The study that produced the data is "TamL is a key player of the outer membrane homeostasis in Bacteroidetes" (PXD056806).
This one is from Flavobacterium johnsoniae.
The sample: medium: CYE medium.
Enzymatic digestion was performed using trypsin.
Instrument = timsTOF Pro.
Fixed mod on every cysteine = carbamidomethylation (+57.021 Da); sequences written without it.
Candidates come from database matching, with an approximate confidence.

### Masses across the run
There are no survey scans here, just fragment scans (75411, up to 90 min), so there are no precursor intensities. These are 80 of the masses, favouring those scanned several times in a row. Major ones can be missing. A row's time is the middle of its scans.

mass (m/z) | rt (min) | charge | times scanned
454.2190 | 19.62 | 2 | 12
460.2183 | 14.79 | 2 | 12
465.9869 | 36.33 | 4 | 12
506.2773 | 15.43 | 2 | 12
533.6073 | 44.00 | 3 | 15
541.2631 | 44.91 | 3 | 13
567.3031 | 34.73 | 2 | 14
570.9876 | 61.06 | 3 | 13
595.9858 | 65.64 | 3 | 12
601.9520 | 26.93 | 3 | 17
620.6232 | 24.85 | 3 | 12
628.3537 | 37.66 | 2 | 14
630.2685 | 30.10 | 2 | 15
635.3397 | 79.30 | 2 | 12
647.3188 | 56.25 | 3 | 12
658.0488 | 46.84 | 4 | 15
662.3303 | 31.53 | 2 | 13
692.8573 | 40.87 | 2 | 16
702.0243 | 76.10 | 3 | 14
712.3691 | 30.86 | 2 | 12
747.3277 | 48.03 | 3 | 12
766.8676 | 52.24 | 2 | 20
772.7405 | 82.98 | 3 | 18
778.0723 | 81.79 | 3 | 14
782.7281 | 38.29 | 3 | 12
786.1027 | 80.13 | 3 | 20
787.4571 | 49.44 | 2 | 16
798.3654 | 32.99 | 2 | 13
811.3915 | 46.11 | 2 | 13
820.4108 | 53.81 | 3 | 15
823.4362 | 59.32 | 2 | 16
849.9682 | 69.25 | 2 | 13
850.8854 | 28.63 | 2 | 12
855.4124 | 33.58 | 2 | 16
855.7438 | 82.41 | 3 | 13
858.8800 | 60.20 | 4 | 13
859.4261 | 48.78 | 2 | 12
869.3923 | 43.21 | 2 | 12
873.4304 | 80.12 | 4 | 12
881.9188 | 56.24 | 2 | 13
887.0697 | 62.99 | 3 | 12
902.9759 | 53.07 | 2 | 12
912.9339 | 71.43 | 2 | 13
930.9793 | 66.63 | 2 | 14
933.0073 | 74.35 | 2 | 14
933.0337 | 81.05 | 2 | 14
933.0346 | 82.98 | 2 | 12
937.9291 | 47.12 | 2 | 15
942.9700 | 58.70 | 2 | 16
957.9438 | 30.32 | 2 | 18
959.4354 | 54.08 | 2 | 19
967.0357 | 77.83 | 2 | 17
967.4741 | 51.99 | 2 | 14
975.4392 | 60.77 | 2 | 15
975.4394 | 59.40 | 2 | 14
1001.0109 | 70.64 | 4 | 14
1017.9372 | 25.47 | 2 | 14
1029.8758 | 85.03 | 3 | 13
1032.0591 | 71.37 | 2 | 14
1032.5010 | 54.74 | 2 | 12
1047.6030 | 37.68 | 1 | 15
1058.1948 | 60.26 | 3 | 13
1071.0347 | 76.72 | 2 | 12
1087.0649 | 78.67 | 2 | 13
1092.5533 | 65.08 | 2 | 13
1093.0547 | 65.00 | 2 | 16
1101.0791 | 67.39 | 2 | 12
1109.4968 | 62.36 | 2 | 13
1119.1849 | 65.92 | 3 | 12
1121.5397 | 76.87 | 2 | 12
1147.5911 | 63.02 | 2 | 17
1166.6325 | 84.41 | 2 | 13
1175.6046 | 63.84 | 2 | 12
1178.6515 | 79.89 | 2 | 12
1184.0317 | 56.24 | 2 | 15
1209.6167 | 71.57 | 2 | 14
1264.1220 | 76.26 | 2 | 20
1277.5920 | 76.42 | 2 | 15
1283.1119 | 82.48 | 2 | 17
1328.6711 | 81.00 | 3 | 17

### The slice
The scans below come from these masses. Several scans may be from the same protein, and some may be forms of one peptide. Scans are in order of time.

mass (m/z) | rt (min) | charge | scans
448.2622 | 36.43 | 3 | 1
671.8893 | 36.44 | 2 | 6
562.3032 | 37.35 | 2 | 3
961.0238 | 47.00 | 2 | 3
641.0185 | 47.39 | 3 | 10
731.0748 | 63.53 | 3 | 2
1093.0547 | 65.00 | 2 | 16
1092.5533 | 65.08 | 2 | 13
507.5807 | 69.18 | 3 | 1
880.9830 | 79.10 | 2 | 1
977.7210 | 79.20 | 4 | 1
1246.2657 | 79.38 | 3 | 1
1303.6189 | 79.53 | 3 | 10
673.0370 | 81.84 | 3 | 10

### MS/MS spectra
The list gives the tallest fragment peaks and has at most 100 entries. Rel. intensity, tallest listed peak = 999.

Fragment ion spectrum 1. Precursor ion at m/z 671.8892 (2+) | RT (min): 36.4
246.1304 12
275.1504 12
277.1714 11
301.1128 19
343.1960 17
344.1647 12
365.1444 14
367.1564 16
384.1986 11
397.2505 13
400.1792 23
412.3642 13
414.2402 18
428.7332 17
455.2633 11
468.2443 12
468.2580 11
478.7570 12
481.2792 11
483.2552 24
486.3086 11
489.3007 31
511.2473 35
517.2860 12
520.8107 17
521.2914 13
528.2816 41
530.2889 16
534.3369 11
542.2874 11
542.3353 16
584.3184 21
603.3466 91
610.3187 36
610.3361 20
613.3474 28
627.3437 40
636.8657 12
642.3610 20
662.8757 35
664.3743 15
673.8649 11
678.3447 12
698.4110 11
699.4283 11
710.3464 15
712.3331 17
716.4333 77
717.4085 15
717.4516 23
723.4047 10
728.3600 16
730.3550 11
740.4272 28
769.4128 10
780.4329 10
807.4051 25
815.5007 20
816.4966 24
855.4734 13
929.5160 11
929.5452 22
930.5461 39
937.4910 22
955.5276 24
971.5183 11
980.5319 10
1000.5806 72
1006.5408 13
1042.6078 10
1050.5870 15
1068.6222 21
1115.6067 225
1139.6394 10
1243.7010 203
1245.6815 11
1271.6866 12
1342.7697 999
Proposed peptide: VKDANVINTIAGK, 0.99
Protein: SusC-like TonB-dependent receptor (Fjoh_4559, A5FB67)
Peaks accounted for: 1342.7697 p; 1115.6067 y11; 1243.7010 y12; 603.3466 y6; 716.4333 y7; 1000.5806 y10; 528.2816 b5; 627.3437 b6; 610.3187 b6-NH3; 662.8757 p-H2O^2; 511.2473 b5-NH3; 489.3007 y5; 613.3474 y12-H2O^2; 740.4272 b7; 955.5276 b9; 929.5452 y9; 1068.6222 b10; 815.5007 y8; 301.1128 internal-DAN; 414.2402 b4; 343.1960 b3; 1050.5870 b10-H2O; 698.4110 y7-H2O; 723.4047 b7-NH3; 1139.6394 b11

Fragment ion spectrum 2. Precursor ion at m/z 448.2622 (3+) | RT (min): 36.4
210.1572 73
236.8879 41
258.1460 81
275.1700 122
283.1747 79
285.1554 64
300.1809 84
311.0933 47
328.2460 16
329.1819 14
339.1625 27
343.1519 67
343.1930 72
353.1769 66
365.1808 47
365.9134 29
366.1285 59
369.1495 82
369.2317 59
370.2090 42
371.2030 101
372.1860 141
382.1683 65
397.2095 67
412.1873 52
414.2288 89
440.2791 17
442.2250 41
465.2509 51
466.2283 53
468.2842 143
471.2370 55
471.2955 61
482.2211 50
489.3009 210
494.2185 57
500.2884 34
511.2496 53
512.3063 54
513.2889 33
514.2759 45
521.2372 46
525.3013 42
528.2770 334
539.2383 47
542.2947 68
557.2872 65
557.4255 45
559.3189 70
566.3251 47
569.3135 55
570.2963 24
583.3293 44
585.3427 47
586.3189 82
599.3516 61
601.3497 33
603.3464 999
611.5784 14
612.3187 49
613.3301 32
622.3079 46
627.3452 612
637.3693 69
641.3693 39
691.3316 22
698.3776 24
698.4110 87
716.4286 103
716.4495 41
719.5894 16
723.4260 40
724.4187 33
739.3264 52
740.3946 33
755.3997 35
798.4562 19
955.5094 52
Same neutral mass as scan 1, at another charge and at about the same time. Shared peaks include that scan's b3, b5, b6, b9, y5, y6 and y7.
Proposed peptide: VKDANVINTIAGK, 0.99
Protein: SusC-like TonB-dependent receptor (Fjoh_4559, A5FB67)
Peaks accounted for: 603.3464 y6; 627.3452 b6; 528.2770 b5; 489.3009 y5; 275.1700 y3; 716.4286 y7; 414.2288 b4; 698.4110 y7-H2O; 586.3189 y6-NH3; 258.1460 y3-NH3; 210.1572 b2-H2O; 343.1930 b3; 397.2095 b4-NH3; 285.1554 internal-ANV; 471.2955 y5-H2O; 599.3516 a6; 511.2496 b5-NH3; 955.5094 b9; 585.3427 y6-H2O; 798.4562 y8-NH3; 329.1819 internal-INT

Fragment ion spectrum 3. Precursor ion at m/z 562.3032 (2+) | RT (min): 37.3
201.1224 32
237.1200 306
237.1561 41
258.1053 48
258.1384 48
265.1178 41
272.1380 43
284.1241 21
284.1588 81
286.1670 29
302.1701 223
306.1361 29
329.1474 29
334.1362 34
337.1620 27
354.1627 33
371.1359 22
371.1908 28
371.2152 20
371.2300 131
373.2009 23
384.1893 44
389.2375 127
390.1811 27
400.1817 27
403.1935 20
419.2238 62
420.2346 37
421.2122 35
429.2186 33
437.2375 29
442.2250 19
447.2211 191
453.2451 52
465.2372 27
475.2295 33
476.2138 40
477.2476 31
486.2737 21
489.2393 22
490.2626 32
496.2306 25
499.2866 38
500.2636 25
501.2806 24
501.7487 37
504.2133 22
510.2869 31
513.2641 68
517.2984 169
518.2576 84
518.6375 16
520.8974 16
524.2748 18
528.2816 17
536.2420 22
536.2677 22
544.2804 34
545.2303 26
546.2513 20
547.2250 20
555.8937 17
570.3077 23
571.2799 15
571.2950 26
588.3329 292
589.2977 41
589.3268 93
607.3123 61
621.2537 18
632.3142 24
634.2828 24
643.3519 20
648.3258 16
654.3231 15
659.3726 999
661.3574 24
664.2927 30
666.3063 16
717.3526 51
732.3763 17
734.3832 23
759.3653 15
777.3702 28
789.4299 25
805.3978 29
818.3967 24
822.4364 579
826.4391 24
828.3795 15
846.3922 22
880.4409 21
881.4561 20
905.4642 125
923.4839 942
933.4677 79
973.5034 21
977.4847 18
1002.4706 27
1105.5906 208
Proposed peptide: SLTYAAQELK, 0.99
Protein: SusC-like TonB-dependent receptor (Fjoh_4559, A5FB67)
Peaks accounted for: 659.3726 y6; 923.4839 y8; 822.4364 y7; 588.3329 y5; 302.1701 b3; 447.2211 b4-H2O; 517.2984 y4; 371.2300 y3-H2O; 389.2375 y3; 905.4642 y8-H2O; 518.2576 b5-H2O; 284.1588 b3-H2O; 607.3123 b6; 453.2451 y8-H2O^2; 717.3526 b7-H2O; 265.1178 internal-TY; 589.2977 b6-H2O; 499.2866 y4-H2O; 201.1224 b2; 437.2375 a4; 805.3978 y7-NH3; 329.1474 internal-AQE; 371.1908 internal-QEL; 400.1817 internal-AAQE; 465.2372 b4; 500.2636 y4-NH3; 536.2677 b5; 846.3922 b8-H2O; 977.4847 b9

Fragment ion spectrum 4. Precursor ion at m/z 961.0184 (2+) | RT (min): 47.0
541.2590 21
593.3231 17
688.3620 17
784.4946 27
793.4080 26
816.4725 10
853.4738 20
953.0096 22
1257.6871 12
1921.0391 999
Proposed peptide: KSLTYAAQELKGDELVR, 0.90
Protein: SusC-like TonB-dependent receptor (Fjoh_4559, A5FB67)
Peaks accounted for: 1921.0391 p; 853.4738 y15^2; 593.3231 b5; 688.3620 y6; 1257.6871 y11; 816.4725 y7

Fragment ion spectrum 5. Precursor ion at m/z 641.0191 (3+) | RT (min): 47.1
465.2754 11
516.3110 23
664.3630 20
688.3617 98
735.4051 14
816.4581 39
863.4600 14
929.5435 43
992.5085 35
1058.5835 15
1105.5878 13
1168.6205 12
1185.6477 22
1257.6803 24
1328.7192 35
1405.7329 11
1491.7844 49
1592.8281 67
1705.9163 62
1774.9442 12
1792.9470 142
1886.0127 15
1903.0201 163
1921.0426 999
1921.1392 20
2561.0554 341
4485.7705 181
Same neutral mass as scan 4, at another charge and at about the same time. Shared peaks include that scan's y6, y7 and y11.
Proposed peptide: KSLTYAAQELKGDELVR, 0.99
Protein: SusC-like TonB-dependent receptor (Fjoh_4559, A5FB67)
Peaks accounted for: 1921.0426 p; 1792.9470 y16; 688.3617 y6; 1592.8281 y14; 1705.9163 y15; 1491.7844 y13; 929.5435 y8; 816.4581 y7; 992.5085 b9; 1328.7192 y12; 1257.6803 y11; 516.3110 y4; 664.3630 b6; 1058.5835 y9; 863.4600 b8; 735.4051 b7; 1105.5878 b10; 1774.9442 y16-H2O; 465.2754 y8^2; 1405.7329 b13

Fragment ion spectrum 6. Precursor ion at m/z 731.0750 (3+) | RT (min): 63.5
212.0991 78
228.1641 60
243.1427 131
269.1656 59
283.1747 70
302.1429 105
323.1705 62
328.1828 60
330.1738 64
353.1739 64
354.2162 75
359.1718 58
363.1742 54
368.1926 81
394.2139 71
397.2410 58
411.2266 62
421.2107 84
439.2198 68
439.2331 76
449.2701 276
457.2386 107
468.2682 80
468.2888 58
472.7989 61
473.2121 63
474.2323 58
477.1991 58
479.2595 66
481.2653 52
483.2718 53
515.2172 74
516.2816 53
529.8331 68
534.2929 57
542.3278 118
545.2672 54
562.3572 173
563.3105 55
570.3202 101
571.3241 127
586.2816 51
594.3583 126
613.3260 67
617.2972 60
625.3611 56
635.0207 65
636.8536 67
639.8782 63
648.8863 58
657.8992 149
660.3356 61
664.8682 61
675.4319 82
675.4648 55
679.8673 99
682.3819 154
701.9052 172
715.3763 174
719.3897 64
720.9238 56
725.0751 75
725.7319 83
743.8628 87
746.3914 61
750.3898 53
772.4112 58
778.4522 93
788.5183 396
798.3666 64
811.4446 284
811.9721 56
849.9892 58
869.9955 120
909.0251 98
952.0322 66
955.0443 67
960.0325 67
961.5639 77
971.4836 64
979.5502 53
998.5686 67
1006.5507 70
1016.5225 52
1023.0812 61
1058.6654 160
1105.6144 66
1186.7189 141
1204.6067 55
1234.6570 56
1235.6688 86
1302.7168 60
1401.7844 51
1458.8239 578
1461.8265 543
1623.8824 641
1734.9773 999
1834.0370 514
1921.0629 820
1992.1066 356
Proposed peptide: GAAASVLYGSQGANGVILLSSKK, 0.99
Protein: SusC-like TonB-dependent receptor (Fjoh_4559, A5FB67)
Peaks accounted for: 1734.9773 y17; 1921.0629 y19; 1458.8239 y15; 1834.0370 y18; 788.5183 y7; 1992.1066 y20; 811.4446 y16^2; 449.2701 y4; 715.3763 b8-H2O; 562.3572 y5; 1058.6654 y10; 657.8992 y13^2; 1186.7189 y12; 542.3278 a7; 457.2386 b6; 570.3202 b7; 909.0251 y18-NH3^2; 675.4319 y6; 439.2331 b6-H2O; 725.0751 p-H2O^3; 529.8331 y10^2; 952.0322 y19-H2O^2; 1023.0812 y21-H2O^2; 648.8863 y13-H2O^2; 772.4112 b9-H2O; 720.9238 y15-H2O^2; 1401.7844 y14
Likely interfering peptide: VKEVEVLSVFANK, charge 2, m/z 731.42; its peaks: 479.2595 y4; 1006.5507 y9; 1105.6144 y10; 1234.6570 y11

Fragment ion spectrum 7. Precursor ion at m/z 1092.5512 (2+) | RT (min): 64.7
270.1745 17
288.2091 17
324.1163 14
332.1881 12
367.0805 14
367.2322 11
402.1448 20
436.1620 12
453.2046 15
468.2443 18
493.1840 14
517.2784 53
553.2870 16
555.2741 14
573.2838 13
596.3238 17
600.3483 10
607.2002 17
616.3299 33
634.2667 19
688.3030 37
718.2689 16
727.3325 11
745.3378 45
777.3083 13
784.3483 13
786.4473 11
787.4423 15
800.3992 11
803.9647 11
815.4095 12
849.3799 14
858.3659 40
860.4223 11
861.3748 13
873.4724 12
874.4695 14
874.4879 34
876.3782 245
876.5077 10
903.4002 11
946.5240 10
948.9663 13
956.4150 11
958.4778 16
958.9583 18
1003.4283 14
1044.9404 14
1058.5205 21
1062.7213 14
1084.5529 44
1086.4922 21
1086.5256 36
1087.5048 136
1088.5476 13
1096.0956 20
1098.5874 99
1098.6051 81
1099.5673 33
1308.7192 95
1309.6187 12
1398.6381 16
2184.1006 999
Proposed peptide: GVITDSDGMPLPGASVAVQGGQK, 0.90
Protein: SusC-like TonB-dependent receptor (Fjoh_4559, A5FB67)
Peaks accounted for: 876.3782 b9; 1098.5874 y12; 1308.7192 y14; 517.2784 y5; 745.3378 b8; 858.3659 b9-H2O; 688.3030 b7; 1086.5256 b11; 616.3299 y6; 468.2443 b5-H2O; 270.1745 b3; 1398.6381 b15; 555.2741 b6-H2O; 573.2838 b6; 948.9663 y20-H2O^2; 332.1881 y3; 873.4724 y9; 727.3325 b8-H2O; 786.4473 y8

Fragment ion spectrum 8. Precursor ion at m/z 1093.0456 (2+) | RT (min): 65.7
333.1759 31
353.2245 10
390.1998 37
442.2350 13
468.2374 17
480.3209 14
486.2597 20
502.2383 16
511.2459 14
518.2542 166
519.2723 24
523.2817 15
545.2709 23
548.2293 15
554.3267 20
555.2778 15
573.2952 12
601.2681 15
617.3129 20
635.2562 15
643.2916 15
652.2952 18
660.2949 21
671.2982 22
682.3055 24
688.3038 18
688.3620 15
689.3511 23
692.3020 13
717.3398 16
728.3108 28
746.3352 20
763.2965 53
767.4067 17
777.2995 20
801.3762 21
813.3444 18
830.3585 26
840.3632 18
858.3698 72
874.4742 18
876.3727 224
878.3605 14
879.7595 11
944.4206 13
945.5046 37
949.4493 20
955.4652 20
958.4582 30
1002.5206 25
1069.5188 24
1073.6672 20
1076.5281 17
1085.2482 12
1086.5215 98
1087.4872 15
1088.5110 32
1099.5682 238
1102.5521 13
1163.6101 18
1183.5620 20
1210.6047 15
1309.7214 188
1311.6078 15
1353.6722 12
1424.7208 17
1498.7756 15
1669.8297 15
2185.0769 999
Against scan 7, this peptide measures about 0.99 Da heavier. The peaks in common include that scan's b6, b7, b9 and b11. Moved by the same mass: that scan's y3 to 333.1759, y5 to 518.2542, y9 to 874.4742, y12 to 1099.5682, y14 to 1309.7214.
Proposed peptide: GVITDSDGMPLPGASVAVQGGQ(+0.98)K, 0.95
Protein: SusC-like TonB-dependent receptor (Fjoh_4559, A5FB67)
Peaks accounted for: 2185.0769 p; 1099.5682 y12; 876.3727 b9; 1309.7214 y14; 518.2542 y5; 1086.5215 b11; 858.3698 b9-H2O; 390.1998 y4; 945.5046 y10; 333.1759 y3; 958.4582 y20^2; 1002.5206 y11; 486.2597 b5; 1183.5620 b12; 949.4493 y20-H2O^2; 688.3038 b7; 874.4742 y9; 468.2374 b5-H2O; 555.2778 b6-H2O; 1311.6078 b14; 688.3620 y7; 573.2952 b6; 353.2245 b4-H2O

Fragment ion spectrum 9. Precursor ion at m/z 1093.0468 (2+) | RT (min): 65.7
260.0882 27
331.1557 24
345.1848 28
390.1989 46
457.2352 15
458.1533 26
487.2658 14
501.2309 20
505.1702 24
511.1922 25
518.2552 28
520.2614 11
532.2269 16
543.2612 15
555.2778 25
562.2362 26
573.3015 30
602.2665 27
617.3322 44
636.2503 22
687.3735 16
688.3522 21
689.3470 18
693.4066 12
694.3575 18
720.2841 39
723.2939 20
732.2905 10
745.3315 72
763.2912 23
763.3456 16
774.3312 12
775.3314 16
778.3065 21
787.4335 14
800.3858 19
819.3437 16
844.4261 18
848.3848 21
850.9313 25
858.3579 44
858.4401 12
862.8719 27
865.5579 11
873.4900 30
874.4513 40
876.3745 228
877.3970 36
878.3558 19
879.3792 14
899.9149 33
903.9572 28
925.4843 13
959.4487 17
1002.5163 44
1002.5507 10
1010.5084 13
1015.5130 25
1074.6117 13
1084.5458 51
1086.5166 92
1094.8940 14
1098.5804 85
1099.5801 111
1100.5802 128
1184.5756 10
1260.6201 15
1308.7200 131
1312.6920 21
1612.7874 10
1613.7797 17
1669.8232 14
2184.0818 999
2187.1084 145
Same precursor as scan 8 and at about the same time. Recurring here: scan 8's b9, b11, y4, y5, y7, y11 and y12.
Proposed peptide: GVITDSDGMPLPGASVAVQGGQ(+0.98)K, 0.50
Protein: SusC-like TonB-dependent receptor (Fjoh_4559, A5FB67), if the peptide is right
Peaks accounted for: 876.3745 b9; 1100.5802 y12 13C; 1099.5801 y12; 1086.5166 b11; 745.3315 b8; 1084.5458 p-NH3^2; 390.1989 y4; 617.3322 y6; 1002.5163 y11; 858.3579 b9-H2O; 874.4513 y9; 518.2552 y5; 260.0882 internal-SDG; 555.2778 b6-H2O; 688.3522 y7; 848.3848 a9; 501.2309 y5-NH3; 1613.7797 y17 13C; 787.4335 y8; 1612.7874 y17

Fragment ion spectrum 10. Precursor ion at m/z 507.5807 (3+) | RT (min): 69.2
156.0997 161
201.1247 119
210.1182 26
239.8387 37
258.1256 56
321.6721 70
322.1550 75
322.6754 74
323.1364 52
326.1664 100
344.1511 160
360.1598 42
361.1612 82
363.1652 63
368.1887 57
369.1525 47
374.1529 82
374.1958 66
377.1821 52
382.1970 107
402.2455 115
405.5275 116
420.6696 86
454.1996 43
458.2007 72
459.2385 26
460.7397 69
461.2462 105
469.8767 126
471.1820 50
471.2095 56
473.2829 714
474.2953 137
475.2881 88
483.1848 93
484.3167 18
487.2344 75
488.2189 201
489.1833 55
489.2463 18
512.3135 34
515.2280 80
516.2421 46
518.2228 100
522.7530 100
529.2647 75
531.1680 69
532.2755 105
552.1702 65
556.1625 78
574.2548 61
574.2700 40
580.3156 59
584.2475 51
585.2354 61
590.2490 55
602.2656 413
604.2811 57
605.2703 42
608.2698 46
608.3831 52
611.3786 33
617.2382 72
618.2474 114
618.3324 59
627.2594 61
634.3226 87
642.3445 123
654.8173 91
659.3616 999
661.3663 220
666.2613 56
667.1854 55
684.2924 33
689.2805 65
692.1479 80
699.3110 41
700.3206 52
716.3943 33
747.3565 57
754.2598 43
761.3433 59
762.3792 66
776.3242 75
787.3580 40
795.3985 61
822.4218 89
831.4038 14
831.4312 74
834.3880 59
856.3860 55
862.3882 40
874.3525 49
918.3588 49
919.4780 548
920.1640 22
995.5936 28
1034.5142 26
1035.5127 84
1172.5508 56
Proposed peptide: DIMQNPYWAINR, 0.99
Protein: SusC-like TonB-dependent receptor (Fjoh_4559, A5FB67)
Peaks accounted for: 659.3616 y5; 473.2829 y4; 919.4780 y7; 602.2656 b5; 488.2189 b4; 642.3445 y5-NH3; 201.1247 a2; 402.2455 y3; 822.4218 y6; 487.2344 internal-IMQN; 321.6721 y5-NH3^2; 585.2354 b5-NH3; 584.2475 b5-H2O; 471.1820 b4-NH3; 360.1598 b3; 699.3110 b6; 862.3882 b7

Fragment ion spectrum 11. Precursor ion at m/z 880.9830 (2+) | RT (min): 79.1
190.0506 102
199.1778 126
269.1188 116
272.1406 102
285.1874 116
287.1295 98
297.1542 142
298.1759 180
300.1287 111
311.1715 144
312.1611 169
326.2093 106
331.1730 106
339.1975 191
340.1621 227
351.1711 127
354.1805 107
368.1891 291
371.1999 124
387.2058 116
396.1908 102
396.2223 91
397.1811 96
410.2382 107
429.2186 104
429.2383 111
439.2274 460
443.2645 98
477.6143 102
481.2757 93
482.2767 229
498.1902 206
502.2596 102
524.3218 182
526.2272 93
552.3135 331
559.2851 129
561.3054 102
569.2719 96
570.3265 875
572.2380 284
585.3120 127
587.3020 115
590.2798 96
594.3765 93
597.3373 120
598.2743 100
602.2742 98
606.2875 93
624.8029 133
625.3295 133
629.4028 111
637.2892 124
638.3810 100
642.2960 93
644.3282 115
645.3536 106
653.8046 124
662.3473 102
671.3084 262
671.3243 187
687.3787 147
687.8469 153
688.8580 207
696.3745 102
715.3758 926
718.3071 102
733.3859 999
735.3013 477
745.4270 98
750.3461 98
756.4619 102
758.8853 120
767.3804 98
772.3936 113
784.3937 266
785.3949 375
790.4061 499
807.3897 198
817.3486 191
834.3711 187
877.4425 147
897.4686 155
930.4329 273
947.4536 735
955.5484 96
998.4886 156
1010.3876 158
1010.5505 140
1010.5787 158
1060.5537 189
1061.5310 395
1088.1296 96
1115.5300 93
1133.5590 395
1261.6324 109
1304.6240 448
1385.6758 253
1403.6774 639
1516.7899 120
Proposed peptide: GAAASVLYGSQGANGVILL, 0.99
Protein: SusC-like TonB-dependent receptor (Fjoh_4559, A5FB67)
Peaks accounted for: 733.3859 b8; 715.3758 b8-H2O; 570.3265 b7; 1403.6774 b16; 790.4061 b9; 439.2274 b6-H2O; 1304.6240 b15; 1133.5590 b13; 552.3135 b7-H2O; 1385.6758 b16-H2O; 340.1621 b5-H2O; 877.4425 b10; 1010.5505 y11-H2O; 1516.7899 b17; 772.3936 b9-H2O; 300.1287 internal-GANG; 756.4619 y8; 1115.5300 b13-H2O

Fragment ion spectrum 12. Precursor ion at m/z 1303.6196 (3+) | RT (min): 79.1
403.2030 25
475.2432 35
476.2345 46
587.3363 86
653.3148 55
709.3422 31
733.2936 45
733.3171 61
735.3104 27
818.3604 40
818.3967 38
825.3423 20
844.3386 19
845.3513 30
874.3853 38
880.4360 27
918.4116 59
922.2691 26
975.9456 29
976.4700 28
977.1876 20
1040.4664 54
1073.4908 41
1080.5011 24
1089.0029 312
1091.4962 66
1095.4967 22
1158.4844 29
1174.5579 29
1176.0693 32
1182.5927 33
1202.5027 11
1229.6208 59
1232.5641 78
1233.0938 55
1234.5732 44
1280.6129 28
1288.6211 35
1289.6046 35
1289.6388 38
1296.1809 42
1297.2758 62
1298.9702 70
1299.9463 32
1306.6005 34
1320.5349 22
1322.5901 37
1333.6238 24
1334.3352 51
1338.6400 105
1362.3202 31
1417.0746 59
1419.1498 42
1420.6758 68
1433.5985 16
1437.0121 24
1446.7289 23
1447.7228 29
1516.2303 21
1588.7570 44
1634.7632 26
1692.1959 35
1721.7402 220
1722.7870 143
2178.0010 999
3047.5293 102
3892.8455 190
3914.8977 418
Proposed peptide: GNSSVSNSQPLYVIDGIPMLN(+0.98)SGSGQPNDTFGSLAGGNR, 0.25; else GNSSVSNSQPLYVIDGIPMLNSGSGQ(+0.98)PNDTFGSLAGGNR, 0.20; else GNSSVSNSQPLYVIDGIPMLNSGSGQPN(+0.98)DTFGSLAGGNR, 0.15; else GNSSVSNSQPLYVIDGIPMLNSGSGQPNDTFGSLAGGNR with an M+1 precursor, 0.10
Protein: SusC-like TonB-dependent receptor (Fjoh_4559, A5FB67), if the peptide is right
Peaks accounted for, taking the likeliest candidate: 2178.0010 y22; 587.3363 y6; 733.3171 b8; 653.3148 y13^2; 1234.5732 b12; 1588.7570 y31^2; 1288.6211 y26^2; 1174.5579 y24^2; 1447.7228 b14 13C; 1634.7632 y17; 403.2030 y4; 1080.5011 y22-H2O^2; 1333.6238 b13; 1446.7289 b14; 1516.2303 y30-NH3^2; 844.3386 b9-NH3

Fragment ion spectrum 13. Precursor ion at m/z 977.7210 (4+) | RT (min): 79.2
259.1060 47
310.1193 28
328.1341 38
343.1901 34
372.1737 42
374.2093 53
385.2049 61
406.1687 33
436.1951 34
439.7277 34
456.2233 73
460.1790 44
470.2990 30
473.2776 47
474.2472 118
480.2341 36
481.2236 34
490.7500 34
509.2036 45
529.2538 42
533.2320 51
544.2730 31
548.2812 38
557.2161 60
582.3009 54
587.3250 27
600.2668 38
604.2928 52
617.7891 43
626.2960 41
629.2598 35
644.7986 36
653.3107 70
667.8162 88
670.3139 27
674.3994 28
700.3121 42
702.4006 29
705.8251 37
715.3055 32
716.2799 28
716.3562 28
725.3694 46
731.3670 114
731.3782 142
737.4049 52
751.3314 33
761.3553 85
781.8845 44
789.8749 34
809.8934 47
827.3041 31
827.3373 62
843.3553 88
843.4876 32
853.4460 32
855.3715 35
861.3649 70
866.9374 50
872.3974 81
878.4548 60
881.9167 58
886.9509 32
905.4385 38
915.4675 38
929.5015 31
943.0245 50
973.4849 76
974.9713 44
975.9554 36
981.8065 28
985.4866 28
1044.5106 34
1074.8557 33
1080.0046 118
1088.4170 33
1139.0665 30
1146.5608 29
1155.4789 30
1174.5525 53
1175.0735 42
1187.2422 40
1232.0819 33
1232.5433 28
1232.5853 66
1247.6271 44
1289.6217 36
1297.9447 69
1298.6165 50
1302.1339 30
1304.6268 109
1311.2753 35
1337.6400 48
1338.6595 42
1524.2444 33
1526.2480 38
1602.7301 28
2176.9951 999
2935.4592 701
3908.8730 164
Proposed peptide: GNSSVSNSQPLYVIDGIPMLNSGSGQPNDTFGSLAGGNR, 0.90
Protein: SusC-like TonB-dependent receptor (Fjoh_4559, A5FB67)
Peaks accounted for: 2176.9951 y22; 731.3782 y8; 474.2472 y5; 1080.0046 y22-H2O^2; 843.3553 b9-H2O; 456.2233 internal-PMLN; 653.3107 y13^2; 861.3649 b9; 385.2049 internal-VIDG; 878.4548 y9; 374.2093 internal-PLY; 1337.6400 y27^2; 259.1060 b3; 473.2776 internal-PLYV; 974.9713 y20^2; 644.7986 y13-NH3^2; 629.2598 b7-NH3; 439.7277 y9^2; 1524.2444 y30^2; 715.3055 b8-H2O; 716.2799 b8-NH3; 587.3250 y6

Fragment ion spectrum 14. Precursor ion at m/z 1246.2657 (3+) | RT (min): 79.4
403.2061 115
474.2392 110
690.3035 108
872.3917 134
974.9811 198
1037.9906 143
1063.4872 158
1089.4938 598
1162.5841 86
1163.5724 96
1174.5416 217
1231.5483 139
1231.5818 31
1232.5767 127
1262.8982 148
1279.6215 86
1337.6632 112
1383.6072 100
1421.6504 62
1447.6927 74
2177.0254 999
Compared with scan 13, the neutral mass is about 171.08 Da lighter. The peaks in common include that scan's y5, y22 and y27^2.
Proposed peptide: SSVSNSQPLYVIDGIPMLNSGSGQPNDTFGSLAGGNR, 0.60
Protein: SusC-like TonB-dependent receptor (Fjoh_4559, A5FB67), if the peptide is right
Peaks accounted for: 2177.0254 y22; 1063.4872 b10; 403.2061 y4; 1337.6632 y27^2; 474.2392 y5; 690.3035 b7; 1162.5841 b11; 1279.6215 y26-NH3^2; 1447.6927 b14; 1231.5818 y25^2

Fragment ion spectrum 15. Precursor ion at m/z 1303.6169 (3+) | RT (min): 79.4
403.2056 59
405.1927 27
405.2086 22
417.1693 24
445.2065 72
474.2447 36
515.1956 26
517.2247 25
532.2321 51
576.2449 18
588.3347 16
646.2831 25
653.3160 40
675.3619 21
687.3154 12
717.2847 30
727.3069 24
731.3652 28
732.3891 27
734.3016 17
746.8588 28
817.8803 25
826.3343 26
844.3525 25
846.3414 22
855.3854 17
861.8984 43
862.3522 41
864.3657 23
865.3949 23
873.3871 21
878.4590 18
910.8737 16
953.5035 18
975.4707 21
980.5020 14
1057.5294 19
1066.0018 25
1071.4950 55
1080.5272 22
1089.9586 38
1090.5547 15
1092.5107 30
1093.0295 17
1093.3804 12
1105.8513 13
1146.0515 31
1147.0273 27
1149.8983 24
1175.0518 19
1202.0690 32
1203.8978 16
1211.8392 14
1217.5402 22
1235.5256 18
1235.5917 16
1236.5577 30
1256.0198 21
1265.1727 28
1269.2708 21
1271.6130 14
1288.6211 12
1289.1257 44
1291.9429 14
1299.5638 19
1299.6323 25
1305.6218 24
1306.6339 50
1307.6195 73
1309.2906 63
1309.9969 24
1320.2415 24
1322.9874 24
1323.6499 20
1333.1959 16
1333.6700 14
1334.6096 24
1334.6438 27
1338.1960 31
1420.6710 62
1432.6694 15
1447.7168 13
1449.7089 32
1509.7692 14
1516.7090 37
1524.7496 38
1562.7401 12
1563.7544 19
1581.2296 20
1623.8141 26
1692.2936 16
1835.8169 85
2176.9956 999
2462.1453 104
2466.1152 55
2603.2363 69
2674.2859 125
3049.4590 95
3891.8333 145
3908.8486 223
Compared with scan 13, the neutral mass is about 0.97 Da heavier. The peaks in common include that scan's y5, y8, y9, y13^2 and y22. Moved by the same mass: scan 13's b9 to 862.3522.
Proposed peptide: GNSSVSN(+0.98)SQPLYVIDGIPMLNSGSGQPNDTFGSLAGGNR, 0.60; else GNSSVSNSQ(+0.98)PLYVIDGIPMLNSGSGQPNDTFGSLAGGNR, 0.20
The doubt is over which residue is modified.
Protein: SusC-like TonB-dependent receptor (Fjoh_4559, A5FB67)
Peaks accounted for, taking the likeliest candidate: 2176.9956 y22; 3908.8486 p; 2674.2859 y27; 2462.1453 y25; 1835.8169 y19; 445.2065 b5; 403.2056 y4; 532.2321 b6; 1306.6339 a13; 862.3522 b9; 653.3160 y13^2; 474.2447 y5; 731.3652 y8; 817.8803 y17^2; 844.3525 b9-H2O; 1305.6218 y13; 1334.6096 b13; 1217.5402 b12-H2O; 1563.7544 b15 13C; 878.4590 y9; 734.3016 b8; 1447.7168 b14; 1562.7401 b15

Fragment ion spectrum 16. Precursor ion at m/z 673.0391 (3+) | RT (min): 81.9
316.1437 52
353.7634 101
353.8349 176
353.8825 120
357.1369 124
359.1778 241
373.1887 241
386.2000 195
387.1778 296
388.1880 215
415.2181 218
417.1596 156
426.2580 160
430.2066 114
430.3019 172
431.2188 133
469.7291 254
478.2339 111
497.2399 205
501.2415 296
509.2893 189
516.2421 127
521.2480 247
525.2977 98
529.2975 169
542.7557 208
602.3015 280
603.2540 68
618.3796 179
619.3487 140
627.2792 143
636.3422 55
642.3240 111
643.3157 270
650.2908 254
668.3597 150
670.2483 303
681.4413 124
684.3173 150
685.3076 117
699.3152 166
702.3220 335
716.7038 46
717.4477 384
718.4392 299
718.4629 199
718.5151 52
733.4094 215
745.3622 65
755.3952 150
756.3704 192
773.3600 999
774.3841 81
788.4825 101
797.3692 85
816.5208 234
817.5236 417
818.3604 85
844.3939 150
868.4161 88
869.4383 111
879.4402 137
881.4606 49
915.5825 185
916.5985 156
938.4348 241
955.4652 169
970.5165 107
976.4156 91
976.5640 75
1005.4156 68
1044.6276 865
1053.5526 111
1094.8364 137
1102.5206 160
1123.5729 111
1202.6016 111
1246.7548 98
Proposed peptide: MQVAASNALSEVVVTSLGIK, 0.99
Protein: SusC-like TonB-dependent receptor (Fjoh_4559, A5FB67)
Peaks accounted for: 773.3600 b8; 1044.6276 y10; 717.4477 y7; 702.3220 b7; 501.2415 b5; 359.1778 b3; 816.5208 y8; 415.2181 internal-SEVV; 386.2000 internal-SNAL; 915.5825 y9; 618.3796 y6; 430.3019 y4; 955.4652 b10-H2O; 1102.5206 b11; 684.3173 b7-H2O; 430.2066 b4; 745.3622 a8

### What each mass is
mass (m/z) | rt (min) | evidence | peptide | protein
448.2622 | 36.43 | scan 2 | VKDANVINTIAGK | SusC-like TonB-dependent receptor (A5FB67)
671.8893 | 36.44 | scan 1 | VKDANVINTIAGK | SusC-like TonB-dependent receptor (A5FB67)
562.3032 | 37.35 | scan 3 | SLTYAAQELK | SusC-like TonB-dependent receptor (A5FB67)
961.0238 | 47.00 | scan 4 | KSLTYAAQELKGDELVR | SusC-like TonB-dependent receptor (A5FB67)
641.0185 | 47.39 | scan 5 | KSLTYAAQELKGDELVR | SusC-like TonB-dependent receptor (A5FB67)
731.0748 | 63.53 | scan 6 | GAAASVLYGSQGANGVILLSSKK | SusC-like TonB-dependent receptor (A5FB67)
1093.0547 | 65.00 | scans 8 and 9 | GVITDSDGMPLPGASVAVQGGQ(+0.98)K | SusC-like TonB-dependent receptor (A5FB67)
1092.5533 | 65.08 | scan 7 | GVITDSDGMPLPGASVAVQGGQK | SusC-like TonB-dependent receptor (A5FB67)
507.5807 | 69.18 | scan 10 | DIMQNPYWAINR | SusC-like TonB-dependent receptor (A5FB67)
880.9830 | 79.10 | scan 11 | GAAASVLYGSQGANGVILL | SusC-like TonB-dependent receptor (A5FB67)
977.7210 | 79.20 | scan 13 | GNSSVSNSQPLYVIDGIPMLNSGSGQPNDTFGSLAGGNR | SusC-like TonB-dependent receptor (A5FB67)
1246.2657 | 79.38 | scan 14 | SSVSNSQPLYVIDGIPMLNSGSGQPNDTFGSLAGGNR (uncertain) | SusC-like TonB-dependent receptor (A5FB67), if the peptide is right
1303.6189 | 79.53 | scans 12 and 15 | GNSSVSN(+0.98)SQPLYVIDGIPMLNSGSGQPNDTFGSLAGGNR (site uncertain) | SusC-like TonB-dependent receptor (A5FB67)
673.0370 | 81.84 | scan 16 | MQVAASNALSEVVVTSLGIK | SusC-like TonB-dependent receptor (A5FB67)

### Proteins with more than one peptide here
- Scans 1, 2, 3, 4, 5, 6, 7, 8, 10, 11, 13, 15 and 16: 9 peptides of SusC-like TonB-dependent receptor (Fjoh_4559, A5FB67). These scans cover residues 26-48, 92-111, 115-144, 167-205, 227-249 and 423-434 of its 1010 residues. Scans 9, 12 and 14 may belong here too.